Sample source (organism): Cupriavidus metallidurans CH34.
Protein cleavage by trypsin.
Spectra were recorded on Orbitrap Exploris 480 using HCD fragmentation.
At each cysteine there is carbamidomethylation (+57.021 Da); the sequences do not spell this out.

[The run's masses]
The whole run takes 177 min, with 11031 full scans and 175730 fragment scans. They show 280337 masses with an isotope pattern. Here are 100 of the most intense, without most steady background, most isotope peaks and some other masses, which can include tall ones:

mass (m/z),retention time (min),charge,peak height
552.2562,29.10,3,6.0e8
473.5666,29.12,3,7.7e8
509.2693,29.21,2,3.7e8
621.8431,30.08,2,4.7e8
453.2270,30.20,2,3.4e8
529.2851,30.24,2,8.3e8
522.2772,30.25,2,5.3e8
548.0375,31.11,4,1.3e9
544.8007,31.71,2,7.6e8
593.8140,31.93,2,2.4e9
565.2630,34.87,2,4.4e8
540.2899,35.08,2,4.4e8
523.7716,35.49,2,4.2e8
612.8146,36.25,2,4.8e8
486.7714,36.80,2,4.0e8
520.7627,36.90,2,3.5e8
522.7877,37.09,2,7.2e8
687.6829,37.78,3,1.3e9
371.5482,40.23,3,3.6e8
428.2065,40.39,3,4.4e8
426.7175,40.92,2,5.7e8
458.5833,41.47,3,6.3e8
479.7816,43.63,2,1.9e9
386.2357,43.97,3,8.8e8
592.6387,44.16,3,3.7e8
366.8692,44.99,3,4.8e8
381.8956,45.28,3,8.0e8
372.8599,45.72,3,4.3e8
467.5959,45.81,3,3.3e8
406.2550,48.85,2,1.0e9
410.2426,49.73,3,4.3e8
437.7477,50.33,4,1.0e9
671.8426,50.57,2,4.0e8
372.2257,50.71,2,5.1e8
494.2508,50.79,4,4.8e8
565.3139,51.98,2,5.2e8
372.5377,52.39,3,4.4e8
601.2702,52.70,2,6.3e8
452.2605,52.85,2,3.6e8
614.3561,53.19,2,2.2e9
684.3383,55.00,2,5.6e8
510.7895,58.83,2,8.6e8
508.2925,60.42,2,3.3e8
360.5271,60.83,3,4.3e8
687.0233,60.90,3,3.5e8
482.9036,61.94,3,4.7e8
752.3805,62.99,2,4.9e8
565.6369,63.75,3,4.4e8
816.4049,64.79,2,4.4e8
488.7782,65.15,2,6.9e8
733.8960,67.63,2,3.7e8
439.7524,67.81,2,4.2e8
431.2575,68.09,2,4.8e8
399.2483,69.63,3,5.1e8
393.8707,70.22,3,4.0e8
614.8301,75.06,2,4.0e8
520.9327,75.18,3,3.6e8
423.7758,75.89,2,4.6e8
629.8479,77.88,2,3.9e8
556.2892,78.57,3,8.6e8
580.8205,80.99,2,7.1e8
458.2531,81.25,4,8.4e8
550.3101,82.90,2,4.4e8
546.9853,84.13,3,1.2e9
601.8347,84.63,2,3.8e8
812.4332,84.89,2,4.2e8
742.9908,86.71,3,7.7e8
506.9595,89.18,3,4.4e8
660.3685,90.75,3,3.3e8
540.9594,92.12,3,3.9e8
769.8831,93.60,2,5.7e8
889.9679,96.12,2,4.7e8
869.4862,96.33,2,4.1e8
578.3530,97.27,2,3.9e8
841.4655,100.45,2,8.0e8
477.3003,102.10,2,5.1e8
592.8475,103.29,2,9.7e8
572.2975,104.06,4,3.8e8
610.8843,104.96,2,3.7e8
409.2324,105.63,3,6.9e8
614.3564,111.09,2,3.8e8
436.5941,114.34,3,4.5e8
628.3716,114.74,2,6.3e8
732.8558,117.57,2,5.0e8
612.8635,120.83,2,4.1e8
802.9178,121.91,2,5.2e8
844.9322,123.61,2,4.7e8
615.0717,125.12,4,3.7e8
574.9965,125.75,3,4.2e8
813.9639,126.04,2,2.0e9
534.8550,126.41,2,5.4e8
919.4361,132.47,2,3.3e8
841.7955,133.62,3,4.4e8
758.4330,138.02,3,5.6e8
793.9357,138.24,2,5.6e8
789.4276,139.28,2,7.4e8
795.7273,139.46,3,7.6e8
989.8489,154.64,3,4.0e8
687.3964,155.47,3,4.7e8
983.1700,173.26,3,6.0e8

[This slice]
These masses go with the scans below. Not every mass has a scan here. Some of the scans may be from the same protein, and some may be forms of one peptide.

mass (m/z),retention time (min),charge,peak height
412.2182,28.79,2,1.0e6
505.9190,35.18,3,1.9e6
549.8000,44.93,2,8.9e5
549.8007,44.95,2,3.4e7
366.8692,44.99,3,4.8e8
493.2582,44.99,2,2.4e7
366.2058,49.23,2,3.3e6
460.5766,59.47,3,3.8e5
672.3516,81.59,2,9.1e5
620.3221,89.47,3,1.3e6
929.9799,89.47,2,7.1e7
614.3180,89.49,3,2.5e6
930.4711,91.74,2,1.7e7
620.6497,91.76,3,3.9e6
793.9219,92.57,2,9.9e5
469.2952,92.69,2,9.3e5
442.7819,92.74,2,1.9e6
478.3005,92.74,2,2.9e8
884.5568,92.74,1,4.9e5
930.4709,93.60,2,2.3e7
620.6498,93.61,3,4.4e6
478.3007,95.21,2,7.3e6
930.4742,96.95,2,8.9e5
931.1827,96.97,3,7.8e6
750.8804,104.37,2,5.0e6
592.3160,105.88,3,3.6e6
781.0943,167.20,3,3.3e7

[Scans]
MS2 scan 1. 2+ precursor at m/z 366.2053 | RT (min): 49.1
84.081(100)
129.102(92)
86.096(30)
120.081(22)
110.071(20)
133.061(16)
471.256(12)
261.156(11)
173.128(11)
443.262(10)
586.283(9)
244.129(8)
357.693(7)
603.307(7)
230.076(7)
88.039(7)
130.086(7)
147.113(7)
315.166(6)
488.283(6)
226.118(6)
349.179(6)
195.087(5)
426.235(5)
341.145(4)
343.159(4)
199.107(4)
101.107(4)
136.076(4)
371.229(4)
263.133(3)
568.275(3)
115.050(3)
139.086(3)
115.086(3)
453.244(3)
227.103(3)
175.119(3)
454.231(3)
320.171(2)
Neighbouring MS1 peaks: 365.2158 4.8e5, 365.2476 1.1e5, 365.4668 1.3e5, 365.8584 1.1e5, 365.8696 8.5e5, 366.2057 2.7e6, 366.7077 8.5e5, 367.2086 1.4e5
Possible peptides:
1. ATANINK (confidence 50%)
2. something unlisted (confidence 50%)
What each peak is:
immonium K-17: 84.081
y_1-18: 129.102
immonium L/I: 86.096
b_5: 471.256
y_2: 261.156
a_5: 443.262
b_3: 244.129
precursor-17^2: 357.693
y_1-17: 130.086
y_1: 147.113
y_4: 488.283
b_3-18: 226.118
b_4-17: 341.145
immonium K: 101.107
b_6-17: 568.275
b_5-18: 453.244
b_5-17: 454.231

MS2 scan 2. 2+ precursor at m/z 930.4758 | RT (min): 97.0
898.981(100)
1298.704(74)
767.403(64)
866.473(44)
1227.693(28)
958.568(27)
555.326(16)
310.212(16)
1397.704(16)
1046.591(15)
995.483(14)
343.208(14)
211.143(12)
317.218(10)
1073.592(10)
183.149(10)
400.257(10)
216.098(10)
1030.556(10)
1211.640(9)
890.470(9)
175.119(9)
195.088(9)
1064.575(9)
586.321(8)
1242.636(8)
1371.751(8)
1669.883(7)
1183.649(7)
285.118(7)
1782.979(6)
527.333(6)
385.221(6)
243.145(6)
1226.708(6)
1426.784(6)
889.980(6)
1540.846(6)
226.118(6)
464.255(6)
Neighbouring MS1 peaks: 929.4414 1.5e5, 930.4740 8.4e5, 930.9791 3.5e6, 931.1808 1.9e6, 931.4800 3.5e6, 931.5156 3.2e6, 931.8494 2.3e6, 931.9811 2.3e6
Possible peptides:
1. GTNDTGSPEVQ[Deamidated]VALLTTR (confidence 30%)
2. something unlisted (confidence 70%)
What each peak is:
y_11: 1227.693
y_1: 175.119
y_13: 1371.751

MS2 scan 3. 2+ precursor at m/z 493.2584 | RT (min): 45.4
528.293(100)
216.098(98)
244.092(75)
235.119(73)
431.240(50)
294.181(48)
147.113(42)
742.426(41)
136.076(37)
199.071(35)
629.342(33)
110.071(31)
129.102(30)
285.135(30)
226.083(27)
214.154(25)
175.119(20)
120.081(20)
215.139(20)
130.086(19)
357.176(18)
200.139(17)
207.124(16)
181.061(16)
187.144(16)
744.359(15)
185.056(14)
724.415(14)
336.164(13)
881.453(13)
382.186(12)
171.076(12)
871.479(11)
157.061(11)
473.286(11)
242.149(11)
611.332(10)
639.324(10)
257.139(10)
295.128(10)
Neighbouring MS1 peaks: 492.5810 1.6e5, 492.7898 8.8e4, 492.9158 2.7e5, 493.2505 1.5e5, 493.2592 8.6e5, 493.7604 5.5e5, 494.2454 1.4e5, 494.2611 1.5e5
Possible peptides:
1. NELTPHFK (confidence 99%)
What each peak is:
y_4: 528.293
a_2: 216.098
b_2: 244.092
int(PH): 235.119
y_3: 431.240
y_2: 294.181
y_1: 147.113
y_6: 742.426
y_5: 629.342
immonium H: 110.071
y_1-18: 129.102
int(HF): 285.135
b_2-18: 226.083
immonium F: 120.081
int(LT): 215.139
y_1-17: 130.086
b_3: 357.176
int(PH-28): 207.124
int(LT-28): 187.144
y_6-18: 724.415
int(TPH): 336.164
int(PHF): 382.186
y_5-18: 611.332
int(HF-28): 257.139

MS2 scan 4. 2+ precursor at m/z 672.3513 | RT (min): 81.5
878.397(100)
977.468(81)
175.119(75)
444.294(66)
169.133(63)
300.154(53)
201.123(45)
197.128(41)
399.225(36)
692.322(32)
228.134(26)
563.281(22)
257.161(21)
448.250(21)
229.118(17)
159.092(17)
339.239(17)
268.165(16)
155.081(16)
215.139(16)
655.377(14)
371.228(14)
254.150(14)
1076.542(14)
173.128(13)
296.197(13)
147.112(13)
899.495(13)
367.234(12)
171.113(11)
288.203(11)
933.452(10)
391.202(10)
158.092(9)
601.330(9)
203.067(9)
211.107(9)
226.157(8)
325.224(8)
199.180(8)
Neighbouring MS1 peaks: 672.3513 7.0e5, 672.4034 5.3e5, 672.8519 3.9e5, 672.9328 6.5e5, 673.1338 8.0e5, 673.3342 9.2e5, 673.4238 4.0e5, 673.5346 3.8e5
Possible peptides:
1. LGPVVWEDSVSR (confidence 99%)
What each peak is:
y_7: 878.397
y_8: 977.468
y_1: 175.119
int(PV-28): 169.133
int(PV): 197.128
y_6: 692.322
y_5: 563.281
y_4: 448.250
immonium W: 159.092
a_4: 339.239
b_3: 268.165
int(GP): 155.081
int(GPV): 254.150
y_9: 1076.542
int(PVV): 296.197
b_4: 367.234
b_2: 171.113
y_1-17: 158.092
int(DS): 203.067

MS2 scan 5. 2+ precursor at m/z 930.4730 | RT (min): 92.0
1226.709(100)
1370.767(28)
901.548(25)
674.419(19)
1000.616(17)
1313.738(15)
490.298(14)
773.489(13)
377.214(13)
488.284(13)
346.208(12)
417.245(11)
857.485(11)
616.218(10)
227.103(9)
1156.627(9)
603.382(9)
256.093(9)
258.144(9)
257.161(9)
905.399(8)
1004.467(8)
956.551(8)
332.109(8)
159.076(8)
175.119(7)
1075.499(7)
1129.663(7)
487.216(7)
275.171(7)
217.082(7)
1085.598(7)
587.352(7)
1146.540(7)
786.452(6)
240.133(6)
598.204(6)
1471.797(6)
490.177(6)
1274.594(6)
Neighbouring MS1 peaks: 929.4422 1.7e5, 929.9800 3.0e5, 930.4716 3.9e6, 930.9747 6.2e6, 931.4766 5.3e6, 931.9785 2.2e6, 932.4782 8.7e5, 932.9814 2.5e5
Possible peptides:
1. GTN[Deamidated]DTGSPEVQVALLTTR (confidence 98%)
What each peak is:
y_11: 1226.709
y_13: 1370.767
y_8: 901.548
y_6: 674.419
y_9: 1000.616
y_12: 1313.738
y_4: 490.298
y_7: 773.489
y_3: 377.214
b_7-18: 616.218
int(PE): 227.103
y_5: 603.382
b_3-18: 256.093
int(TN[Deamidated]D): 332.109
b_2: 159.076
y_1: 175.119
y_10: 1129.663
int(TN[Deamidated]): 217.082
y_14: 1471.797
b_5: 490.177

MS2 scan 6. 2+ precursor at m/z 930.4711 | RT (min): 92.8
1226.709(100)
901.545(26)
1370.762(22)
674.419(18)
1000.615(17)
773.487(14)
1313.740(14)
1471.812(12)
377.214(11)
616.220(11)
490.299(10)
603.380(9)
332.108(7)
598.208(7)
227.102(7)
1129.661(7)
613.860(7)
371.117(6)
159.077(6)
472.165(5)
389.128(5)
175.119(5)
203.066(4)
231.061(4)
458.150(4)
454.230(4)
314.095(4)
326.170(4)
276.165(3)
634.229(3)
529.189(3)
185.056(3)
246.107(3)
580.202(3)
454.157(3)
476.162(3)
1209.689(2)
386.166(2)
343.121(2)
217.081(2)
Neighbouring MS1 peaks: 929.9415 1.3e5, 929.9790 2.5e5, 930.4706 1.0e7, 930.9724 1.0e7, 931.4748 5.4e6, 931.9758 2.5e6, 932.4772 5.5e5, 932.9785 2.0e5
The same precursor as scan 5. Shared peaks include that scan's y_7, y_8, y_9, y_10, y_11, y_12, y_13 and y_14.
Possible peptides:
1. GTN[Deamidated]DTGSPEVQVALLTTR (confidence 95%)
What each peak is:
y_11: 1226.709
y_8: 901.545
y_13: 1370.762
y_6: 674.419
y_9: 1000.615
y_7: 773.487
y_12: 1313.740
y_14: 1471.812
y_3: 377.214
b_7-18: 616.220
y_4: 490.299
y_5: 603.380
int(TN[Deamidated]D): 332.108
int(PE): 227.102
y_10: 1129.661
y_11^2: 613.860
b_4-18: 371.117
b_2: 159.077
b_5-18: 472.165
b_4: 389.128
y_1: 175.119
int(N[Deamidated]D-28): 203.066
int(N[Deamidated]D): 231.061
int(PEVQ): 454.230
int(TN[Deamidated]D-18): 314.095
int(PEV): 326.170
y_2: 276.165
b_7: 634.229
b_6-18: 529.189
a_3: 246.107
y_11-17: 1209.689
int(TN[Deamidated]): 217.081

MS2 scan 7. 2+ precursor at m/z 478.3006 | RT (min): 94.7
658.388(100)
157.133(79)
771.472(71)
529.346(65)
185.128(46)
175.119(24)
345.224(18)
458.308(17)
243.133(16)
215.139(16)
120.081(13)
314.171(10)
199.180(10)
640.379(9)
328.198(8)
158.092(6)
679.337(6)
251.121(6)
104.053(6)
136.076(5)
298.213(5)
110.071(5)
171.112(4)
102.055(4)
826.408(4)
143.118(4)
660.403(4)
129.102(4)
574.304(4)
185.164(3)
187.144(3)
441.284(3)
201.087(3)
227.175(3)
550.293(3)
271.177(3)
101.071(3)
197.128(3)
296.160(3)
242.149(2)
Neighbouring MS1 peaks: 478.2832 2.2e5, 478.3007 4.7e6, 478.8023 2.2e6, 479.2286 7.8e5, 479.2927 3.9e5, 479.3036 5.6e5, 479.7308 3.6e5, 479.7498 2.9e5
Possible peptides:
1. ALIEALGLR (confidence 99%)
What each peak is:
y_6: 658.388
a_2: 157.133
y_7: 771.472
y_5: 529.346
b_2: 185.128
y_1: 175.119
y_3: 345.224
y_4: 458.308
int(IE): 243.133
int(IE-28): 215.139
int(IEA): 314.171
int(LI-28): 199.180
y_6-18: 640.379
y_3-17: 328.198
y_1-17: 158.092
b_3: 298.213
int(LG): 171.112
immonium E: 102.055
int(LG-28): 143.118
y_4-17: 441.284
int(EA): 201.087
int(LI): 227.175
y_2-17: 271.177
int(IEA-18): 296.160
int(ALG): 242.149

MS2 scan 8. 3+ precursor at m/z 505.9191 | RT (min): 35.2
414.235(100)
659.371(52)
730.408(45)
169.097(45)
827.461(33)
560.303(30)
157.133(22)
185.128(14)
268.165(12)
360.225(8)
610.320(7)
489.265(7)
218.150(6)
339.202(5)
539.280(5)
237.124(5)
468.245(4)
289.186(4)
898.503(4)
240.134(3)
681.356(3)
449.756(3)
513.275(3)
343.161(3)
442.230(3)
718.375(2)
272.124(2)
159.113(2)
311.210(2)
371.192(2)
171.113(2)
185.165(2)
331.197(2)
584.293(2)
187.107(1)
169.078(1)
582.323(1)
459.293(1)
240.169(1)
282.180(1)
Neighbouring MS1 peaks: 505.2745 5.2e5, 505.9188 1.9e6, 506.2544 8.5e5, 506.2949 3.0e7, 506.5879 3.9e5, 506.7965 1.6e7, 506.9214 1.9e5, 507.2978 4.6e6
Possible peptides:
1. VSPDGGWVSGDKPSK (confidence 55%)
2. something unlisted (confidence 45%)
What each peak is:
b_2-18: 169.097
y_7: 718.375
a_2: 159.113
y_3: 331.197
b_2: 187.107
y_4: 459.293
Probably co-isolated: IAPAVAEAAAK, 2+, precursor 506.30. Ions: b_2 185.128, y_2 218.150, b_3 282.180, y_3 289.186, y_4 360.225, y_5 489.265, y_6 560.303, y_7 659.371, y_8 730.408, y_9 827.461, y_10 898.503

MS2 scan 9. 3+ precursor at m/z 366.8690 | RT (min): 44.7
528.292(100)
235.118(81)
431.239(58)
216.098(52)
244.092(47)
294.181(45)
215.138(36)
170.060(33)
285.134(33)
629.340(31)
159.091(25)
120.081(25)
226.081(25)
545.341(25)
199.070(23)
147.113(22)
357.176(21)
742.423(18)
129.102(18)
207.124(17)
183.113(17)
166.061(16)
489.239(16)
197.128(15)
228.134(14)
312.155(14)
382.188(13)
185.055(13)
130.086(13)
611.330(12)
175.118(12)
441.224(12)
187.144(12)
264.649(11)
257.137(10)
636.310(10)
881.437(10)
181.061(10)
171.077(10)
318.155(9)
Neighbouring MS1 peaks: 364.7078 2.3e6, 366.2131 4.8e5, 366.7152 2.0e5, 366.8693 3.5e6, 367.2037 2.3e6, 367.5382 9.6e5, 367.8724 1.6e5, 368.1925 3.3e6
Against scan 3, this peptide measures about 113.08 Da heavier. The two peak together, so the shorter may have broken off the longer in the ion source. Shared peaks include scan 3's y_1, y_2, y_3, y_4, y_5 and y_6. Shifted by that mass: scan 3's b_2 to 357.176 (b_3 here).
Possible peptides:
1. INELTPHFK (confidence 99%)
What each peak is:
y_4: 528.292
y_3: 431.239
y_2: 294.181
y_5: 629.340
immonium F: 120.081
y_1: 147.113
b_3: 357.176
y_6: 742.423
y_1-18: 129.102
b_2: 228.134
int(PHF): 382.188
y_1-17: 130.086
y_5-18: 611.330
y_4^2: 264.649

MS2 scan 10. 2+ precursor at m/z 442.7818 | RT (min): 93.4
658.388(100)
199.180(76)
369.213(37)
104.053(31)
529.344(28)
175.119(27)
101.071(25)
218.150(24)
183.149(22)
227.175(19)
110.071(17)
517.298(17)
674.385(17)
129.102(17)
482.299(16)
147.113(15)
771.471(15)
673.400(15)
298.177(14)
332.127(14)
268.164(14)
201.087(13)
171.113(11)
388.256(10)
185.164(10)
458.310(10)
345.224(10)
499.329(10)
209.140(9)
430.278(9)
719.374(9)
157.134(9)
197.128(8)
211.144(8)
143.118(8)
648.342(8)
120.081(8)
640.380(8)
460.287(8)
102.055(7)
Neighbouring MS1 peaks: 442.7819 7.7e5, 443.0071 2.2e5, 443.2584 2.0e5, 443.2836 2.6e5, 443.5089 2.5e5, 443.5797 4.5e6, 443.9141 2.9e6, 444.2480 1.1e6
Relative to scan 7, this peptide measures about 71.04 Da lighter. The peaks in common include scan 7's y_1, y_3, y_4, y_5, y_6 and y_7. Shifted by that mass: scan 7's b_3 to 227.175 (b_2 here).
Possible peptides:
1. LIEALGLR (confidence 99%)
What each peak is:
y_6: 658.388
a_2: 199.180
y_5: 529.344
y_1: 175.119
b_2: 227.175
y_7: 771.471
y_4: 458.310
y_3: 345.224
y_6-18: 640.380
immonium E: 102.055

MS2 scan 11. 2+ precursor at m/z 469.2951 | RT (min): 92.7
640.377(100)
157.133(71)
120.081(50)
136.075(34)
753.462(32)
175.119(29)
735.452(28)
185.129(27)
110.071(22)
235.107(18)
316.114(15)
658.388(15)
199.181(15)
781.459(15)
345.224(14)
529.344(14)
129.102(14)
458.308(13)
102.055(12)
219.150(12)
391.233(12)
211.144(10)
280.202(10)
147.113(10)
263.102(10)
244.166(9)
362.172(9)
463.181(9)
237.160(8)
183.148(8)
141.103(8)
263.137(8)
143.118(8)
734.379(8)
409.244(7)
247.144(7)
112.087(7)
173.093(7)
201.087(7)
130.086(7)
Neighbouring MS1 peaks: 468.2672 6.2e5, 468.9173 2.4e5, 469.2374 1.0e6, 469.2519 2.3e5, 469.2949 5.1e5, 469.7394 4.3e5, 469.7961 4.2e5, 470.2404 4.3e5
Compared with scan 7, this peptide measures about 18.01 Da lighter. The peaks in common include scan 7's b_2, y_1, y_3, y_4 and y_5. Moved by the same mass: scan 7's y_6 to 640.377, y_7 to 753.462.
Possible peptides:
1. ALIE[Dehydrated]ALGLR (confidence 75%)
2. something unlisted (confidence 25%)
What each peak is:
y_6: 640.377
a_2: 157.133
y_7: 753.462
y_1: 175.119
y_7-18: 735.452
b_2: 185.129
y_3: 345.224
y_5: 529.344
y_4: 458.308
b_4-18: 391.233
b_3-18: 280.202
b_4: 409.244
immonium R-17: 112.087

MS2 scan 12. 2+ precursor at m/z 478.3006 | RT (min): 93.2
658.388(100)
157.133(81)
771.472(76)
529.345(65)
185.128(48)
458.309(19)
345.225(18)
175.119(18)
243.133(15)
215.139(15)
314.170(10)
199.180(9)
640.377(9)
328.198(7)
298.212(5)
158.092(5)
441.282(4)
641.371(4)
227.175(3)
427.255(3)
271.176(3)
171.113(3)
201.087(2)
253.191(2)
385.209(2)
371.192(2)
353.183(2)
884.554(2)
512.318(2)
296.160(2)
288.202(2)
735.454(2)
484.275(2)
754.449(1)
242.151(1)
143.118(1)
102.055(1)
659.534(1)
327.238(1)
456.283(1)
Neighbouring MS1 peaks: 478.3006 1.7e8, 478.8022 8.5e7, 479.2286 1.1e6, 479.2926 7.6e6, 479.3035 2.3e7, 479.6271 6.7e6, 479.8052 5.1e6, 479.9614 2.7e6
The same precursor as scan 7, but 2 min earlier. The peaks in common include scan 7's b_2, b_3, y_1, y_3, y_4, y_5, y_6 and y_7.
Possible peptides:
1. ALIEALGLR (confidence 99%)
What each peak is:
y_6: 658.388
a_2: 157.133
y_7: 771.472
y_5: 529.345
b_2: 185.128
y_4: 458.309
y_3: 345.225
y_1: 175.119
int(IE): 243.133
int(IE-28): 215.139
int(IEA): 314.170
int(LI-28): 199.180
y_6-18: 640.377
y_3-17: 328.198
b_3: 298.212
y_1-17: 158.092
y_4-17: 441.282
int(LI): 227.175
b_4: 427.255
y_2-17: 271.176
int(LG): 171.113
int(EA): 201.087
int(EALG): 371.192
y_8: 884.554
y_5-17: 512.318
int(IEA-18): 296.160
y_2: 288.202
y_7-17: 754.449
int(ALG): 242.151
int(LG-28): 143.118
immonium E: 102.055

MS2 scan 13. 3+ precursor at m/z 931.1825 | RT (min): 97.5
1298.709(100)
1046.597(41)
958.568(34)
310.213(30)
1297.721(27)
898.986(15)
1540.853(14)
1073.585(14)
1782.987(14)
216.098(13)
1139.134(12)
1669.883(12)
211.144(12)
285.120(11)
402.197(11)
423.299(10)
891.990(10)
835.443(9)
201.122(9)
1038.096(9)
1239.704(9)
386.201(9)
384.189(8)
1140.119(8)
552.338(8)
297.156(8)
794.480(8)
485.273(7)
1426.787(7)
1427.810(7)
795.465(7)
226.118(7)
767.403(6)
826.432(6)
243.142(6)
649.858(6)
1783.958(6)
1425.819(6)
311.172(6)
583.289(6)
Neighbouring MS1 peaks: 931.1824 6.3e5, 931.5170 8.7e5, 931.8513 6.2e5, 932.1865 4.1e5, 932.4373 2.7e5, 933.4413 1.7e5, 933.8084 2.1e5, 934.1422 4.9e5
Possible peptides: no confident match

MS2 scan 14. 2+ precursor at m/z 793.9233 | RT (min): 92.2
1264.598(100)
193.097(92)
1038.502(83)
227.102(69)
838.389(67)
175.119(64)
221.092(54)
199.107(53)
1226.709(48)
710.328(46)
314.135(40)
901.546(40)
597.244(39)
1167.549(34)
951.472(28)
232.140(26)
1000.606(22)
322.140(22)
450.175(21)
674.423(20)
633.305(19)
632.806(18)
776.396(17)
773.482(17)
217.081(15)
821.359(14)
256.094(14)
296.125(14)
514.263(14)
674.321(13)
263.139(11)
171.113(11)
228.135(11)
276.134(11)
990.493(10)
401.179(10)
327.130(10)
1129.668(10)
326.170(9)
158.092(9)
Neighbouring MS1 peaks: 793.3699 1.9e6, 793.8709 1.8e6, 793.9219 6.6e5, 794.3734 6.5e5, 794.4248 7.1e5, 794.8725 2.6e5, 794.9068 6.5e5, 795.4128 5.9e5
Against scan 6, this peptide measures about 273.10 Da lighter. The peaks in common include that scan's y_1, y_6, y_7, y_8, y_9, y_10 and y_11.
Possible peptides:
1. DTGSPEVQVALLTTR (confidence 99%)
What each peak is:
y_1: 175.119
y_11: 1226.709
int(SPE): 314.135
y_8: 901.546
y_9: 1000.606
y_6: 674.423
y_7: 773.482
b_2: 217.081
b_3-18: 256.094
int(SPE-18): 296.125
y_10: 1129.668
int(PEV): 326.170
y_1-17: 158.092

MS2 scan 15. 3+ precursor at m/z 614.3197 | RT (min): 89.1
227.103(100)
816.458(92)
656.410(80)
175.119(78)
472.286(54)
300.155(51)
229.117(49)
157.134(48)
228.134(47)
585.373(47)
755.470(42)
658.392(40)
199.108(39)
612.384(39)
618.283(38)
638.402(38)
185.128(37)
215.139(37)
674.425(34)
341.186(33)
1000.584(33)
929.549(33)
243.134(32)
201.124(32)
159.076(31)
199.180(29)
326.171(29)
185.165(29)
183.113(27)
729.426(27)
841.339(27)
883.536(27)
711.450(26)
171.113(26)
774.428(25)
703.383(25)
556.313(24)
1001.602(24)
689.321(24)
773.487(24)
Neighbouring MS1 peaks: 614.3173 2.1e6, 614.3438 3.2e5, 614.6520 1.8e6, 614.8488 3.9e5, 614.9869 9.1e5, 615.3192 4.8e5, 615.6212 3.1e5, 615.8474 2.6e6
Possible peptides: no peptide assigned

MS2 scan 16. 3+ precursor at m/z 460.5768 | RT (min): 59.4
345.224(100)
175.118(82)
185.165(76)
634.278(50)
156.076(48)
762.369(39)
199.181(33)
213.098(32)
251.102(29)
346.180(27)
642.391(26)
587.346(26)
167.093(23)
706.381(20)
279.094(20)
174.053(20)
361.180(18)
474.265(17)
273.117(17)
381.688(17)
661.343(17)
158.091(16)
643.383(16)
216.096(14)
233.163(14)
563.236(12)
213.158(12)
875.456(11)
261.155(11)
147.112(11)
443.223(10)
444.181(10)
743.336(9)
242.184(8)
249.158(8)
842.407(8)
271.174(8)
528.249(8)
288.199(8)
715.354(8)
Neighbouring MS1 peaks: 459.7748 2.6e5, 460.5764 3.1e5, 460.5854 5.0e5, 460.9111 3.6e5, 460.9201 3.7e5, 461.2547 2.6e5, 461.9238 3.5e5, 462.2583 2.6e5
Possible peptides:
1. LLDYLKASDADR (confidence 99%)
What each peak is:
y_1: 175.118
y_6: 634.278
y_7: 762.369
a_2: 199.181
y_3: 361.180
y_2-17: 273.117
y_7^2: 381.688
y_1-17: 158.091
y_5: 563.236
y_8: 875.456

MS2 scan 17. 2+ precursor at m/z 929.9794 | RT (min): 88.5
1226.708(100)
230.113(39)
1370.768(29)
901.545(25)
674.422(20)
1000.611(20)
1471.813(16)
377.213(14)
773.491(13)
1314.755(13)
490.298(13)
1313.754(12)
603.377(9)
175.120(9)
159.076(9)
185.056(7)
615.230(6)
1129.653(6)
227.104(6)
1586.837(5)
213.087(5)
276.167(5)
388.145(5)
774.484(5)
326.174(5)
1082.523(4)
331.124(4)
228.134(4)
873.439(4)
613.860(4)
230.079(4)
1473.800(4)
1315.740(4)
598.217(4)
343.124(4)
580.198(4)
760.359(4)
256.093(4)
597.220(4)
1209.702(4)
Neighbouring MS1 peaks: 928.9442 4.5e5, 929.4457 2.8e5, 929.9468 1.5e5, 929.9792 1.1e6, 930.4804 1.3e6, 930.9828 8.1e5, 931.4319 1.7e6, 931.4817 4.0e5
Against scan 6, this peptide measures about 0.98 Da lighter. The peaks in common include scan 6's y_8, y_9, y_10, y_11, y_11^2, y_12, y_13 and y_14. Shifted by that mass: scan 6's b_4 to 388.145.
Possible peptides:
1. GTNDTGSPEVQVALLTTR (confidence 99%)
What each peak is:
y_11: 1226.708
y_13: 1370.768
y_8: 901.545
y_6: 674.422
y_9: 1000.611
y_14: 1471.813
y_3: 377.213
y_7: 773.491
y_12+i: 1314.755
y_4: 490.298
y_12: 1313.754
y_5: 603.377
y_1: 175.120
b_2: 159.076
b_7-18: 615.230
y_10: 1129.653
int(PE): 227.104
y_15: 1586.837
y_2: 276.167
b_4: 388.145
int(TND): 331.124
int(VQ): 228.134
y_11^2: 613.860
int(ND): 230.079
b_3-17: 256.093
y_11-17: 1209.702

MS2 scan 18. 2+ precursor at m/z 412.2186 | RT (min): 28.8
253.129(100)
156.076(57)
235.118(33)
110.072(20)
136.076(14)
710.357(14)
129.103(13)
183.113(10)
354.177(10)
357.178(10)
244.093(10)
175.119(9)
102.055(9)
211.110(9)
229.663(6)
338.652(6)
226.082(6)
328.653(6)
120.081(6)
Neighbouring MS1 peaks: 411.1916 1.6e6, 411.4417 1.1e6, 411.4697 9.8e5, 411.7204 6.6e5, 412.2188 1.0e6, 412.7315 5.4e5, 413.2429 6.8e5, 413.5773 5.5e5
Against scan 9, this peptide measures about 275.16 Da lighter. Shared peaks include scan 9's b_3. Shifted by that mass: scan 9's y_3 to 156.076 (y_1 here), y_4 to 253.129 (y_2 here), y_5 to 354.177 (y_3 here).
Possible peptides:
1. INELTPH (confidence 99%)
What each peak is:
y_2: 253.129
y_1: 156.076
y_2-18: 235.118
immonium H: 110.072
y_3: 354.177
b_3: 357.178
int(NE): 244.093
immonium E: 102.055
b_2-17: 211.110
int(NE-18): 226.082

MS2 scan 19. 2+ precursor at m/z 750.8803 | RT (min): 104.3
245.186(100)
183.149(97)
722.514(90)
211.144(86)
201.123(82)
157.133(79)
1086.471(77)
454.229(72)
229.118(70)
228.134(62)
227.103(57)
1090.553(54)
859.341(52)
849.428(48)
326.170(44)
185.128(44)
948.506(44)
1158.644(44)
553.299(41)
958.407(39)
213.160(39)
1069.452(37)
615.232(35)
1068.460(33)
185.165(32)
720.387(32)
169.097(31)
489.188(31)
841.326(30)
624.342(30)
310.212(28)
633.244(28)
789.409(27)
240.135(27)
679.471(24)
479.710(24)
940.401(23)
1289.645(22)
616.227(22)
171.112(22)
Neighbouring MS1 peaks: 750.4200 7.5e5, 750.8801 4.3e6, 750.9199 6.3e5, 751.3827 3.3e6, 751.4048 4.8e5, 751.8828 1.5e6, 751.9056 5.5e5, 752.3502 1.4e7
Possible peptides:
1. GTNDTGSPEVQVALL (confidence 90%)
What each peak is:
y_2: 245.186
b_11: 1086.471
int(PEVQ): 454.229
b_9: 859.341
int(PEV): 326.170
int(PEVQV): 553.299
b_10: 958.407
b_11-17: 1069.452
b_7-18: 615.232
b_11-18: 1068.460
b_5: 489.188
b_9-18: 841.326
b_7: 633.244
b_10-18: 940.401
b_7-17: 616.227

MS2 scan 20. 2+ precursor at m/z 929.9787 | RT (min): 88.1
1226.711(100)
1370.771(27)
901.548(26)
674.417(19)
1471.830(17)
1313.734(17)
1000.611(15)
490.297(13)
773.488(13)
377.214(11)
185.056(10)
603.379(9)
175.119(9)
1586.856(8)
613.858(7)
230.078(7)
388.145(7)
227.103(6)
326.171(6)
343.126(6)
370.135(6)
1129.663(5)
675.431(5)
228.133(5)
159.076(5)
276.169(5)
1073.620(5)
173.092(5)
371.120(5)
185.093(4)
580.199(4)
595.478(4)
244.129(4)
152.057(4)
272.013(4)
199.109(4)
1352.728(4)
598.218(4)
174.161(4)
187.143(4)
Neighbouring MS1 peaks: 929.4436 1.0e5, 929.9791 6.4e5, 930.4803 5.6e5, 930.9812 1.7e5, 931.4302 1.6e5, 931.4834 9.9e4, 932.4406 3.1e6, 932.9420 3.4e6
Same precursor as scan 17 and at about the same time. The peaks in common include that scan's y_9, y_10, y_11, y_11^2, y_12, y_13, y_14 and y_15.
Possible peptides:
1. GTNDTGSPEVQVALLTTR (confidence 99%)
What each peak is:
y_11: 1226.711
y_13: 1370.771
y_8: 901.548
y_6: 674.417
y_14: 1471.830
y_12: 1313.734
y_9: 1000.611
y_4: 490.297
y_7: 773.488
y_3: 377.214
y_5: 603.379
y_1: 175.119
y_15: 1586.856
y_11^2: 613.858
int(ND): 230.078
b_4: 388.145
int(PE): 227.103
int(PEV): 326.171
b_4-18: 370.135
y_10: 1129.663
int(VQ): 228.133
b_2: 159.076
y_2: 276.169
b_4-17: 371.120
int(SP): 185.093
int(PE-28): 199.109
y_13-18: 1352.728

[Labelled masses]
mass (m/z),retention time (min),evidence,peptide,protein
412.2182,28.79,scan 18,INELTPH,rpsO
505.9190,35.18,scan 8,VSPDGGWVSGDKPSK (uncertain),"ygbL, if the peptide is right"
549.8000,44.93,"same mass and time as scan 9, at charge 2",INELTPHFK,rpsO
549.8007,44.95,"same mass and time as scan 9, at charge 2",INELTPHFK,rpsO
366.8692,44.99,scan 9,INELTPHFK,rpsO
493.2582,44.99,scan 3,NELTPHFK,rpsO
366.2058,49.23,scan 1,ATANINK (only a guess),"rpsO, if the peptide is right"
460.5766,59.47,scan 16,LLDYLKASDADR,rpsO
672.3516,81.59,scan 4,LGPVVWEDSVSR,ygbL
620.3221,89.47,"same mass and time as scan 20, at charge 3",GTNDTGSPEVQVALLTTR,rpsO
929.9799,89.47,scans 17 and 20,GTNDTGSPEVQVALLTTR,rpsO
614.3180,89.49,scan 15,no label,-
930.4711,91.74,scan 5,GTN[Deamidated]DTGSPEVQVALLTTR,rpsO
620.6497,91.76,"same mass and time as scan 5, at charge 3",GTN[Deamidated]DTGSPEVQVALLTTR,rpsO
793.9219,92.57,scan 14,DTGSPEVQVALLTTR,rpsO
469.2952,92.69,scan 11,ALIE[Dehydrated]ALGLR (uncertain),"rpsO, if the peptide is right"
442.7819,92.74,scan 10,LIEALGLR,rpsO
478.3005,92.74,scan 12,ALIEALGLR,rpsO
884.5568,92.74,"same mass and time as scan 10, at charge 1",LIEALGLR,rpsO
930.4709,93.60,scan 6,GTN[Deamidated]DTGSPEVQVALLTTR,rpsO
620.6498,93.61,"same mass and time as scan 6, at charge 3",GTN[Deamidated]DTGSPEVQVALLTTR,rpsO
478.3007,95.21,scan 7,ALIEALGLR,rpsO
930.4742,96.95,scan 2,GTNDTGSPEVQ[Deamidated]VALLTTR (only a guess),"rpsO, if the peptide is right"
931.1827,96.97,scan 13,no label,-
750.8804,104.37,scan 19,GTNDTGSPEVQVALL,rpsO
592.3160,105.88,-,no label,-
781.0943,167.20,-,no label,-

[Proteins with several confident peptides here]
- Scans 3, 5, 6, 7, 9, 10, 12, 14, 16, 17, 18, 19 and 20: 9 peptides of Small ribosomal subunit protein uS15 (rpsO, Q1LPW9). These scans cover residues 18-44, 66-77 and 80-88 of its 89 residues. Scans 1, 2 and 11 may belong here too.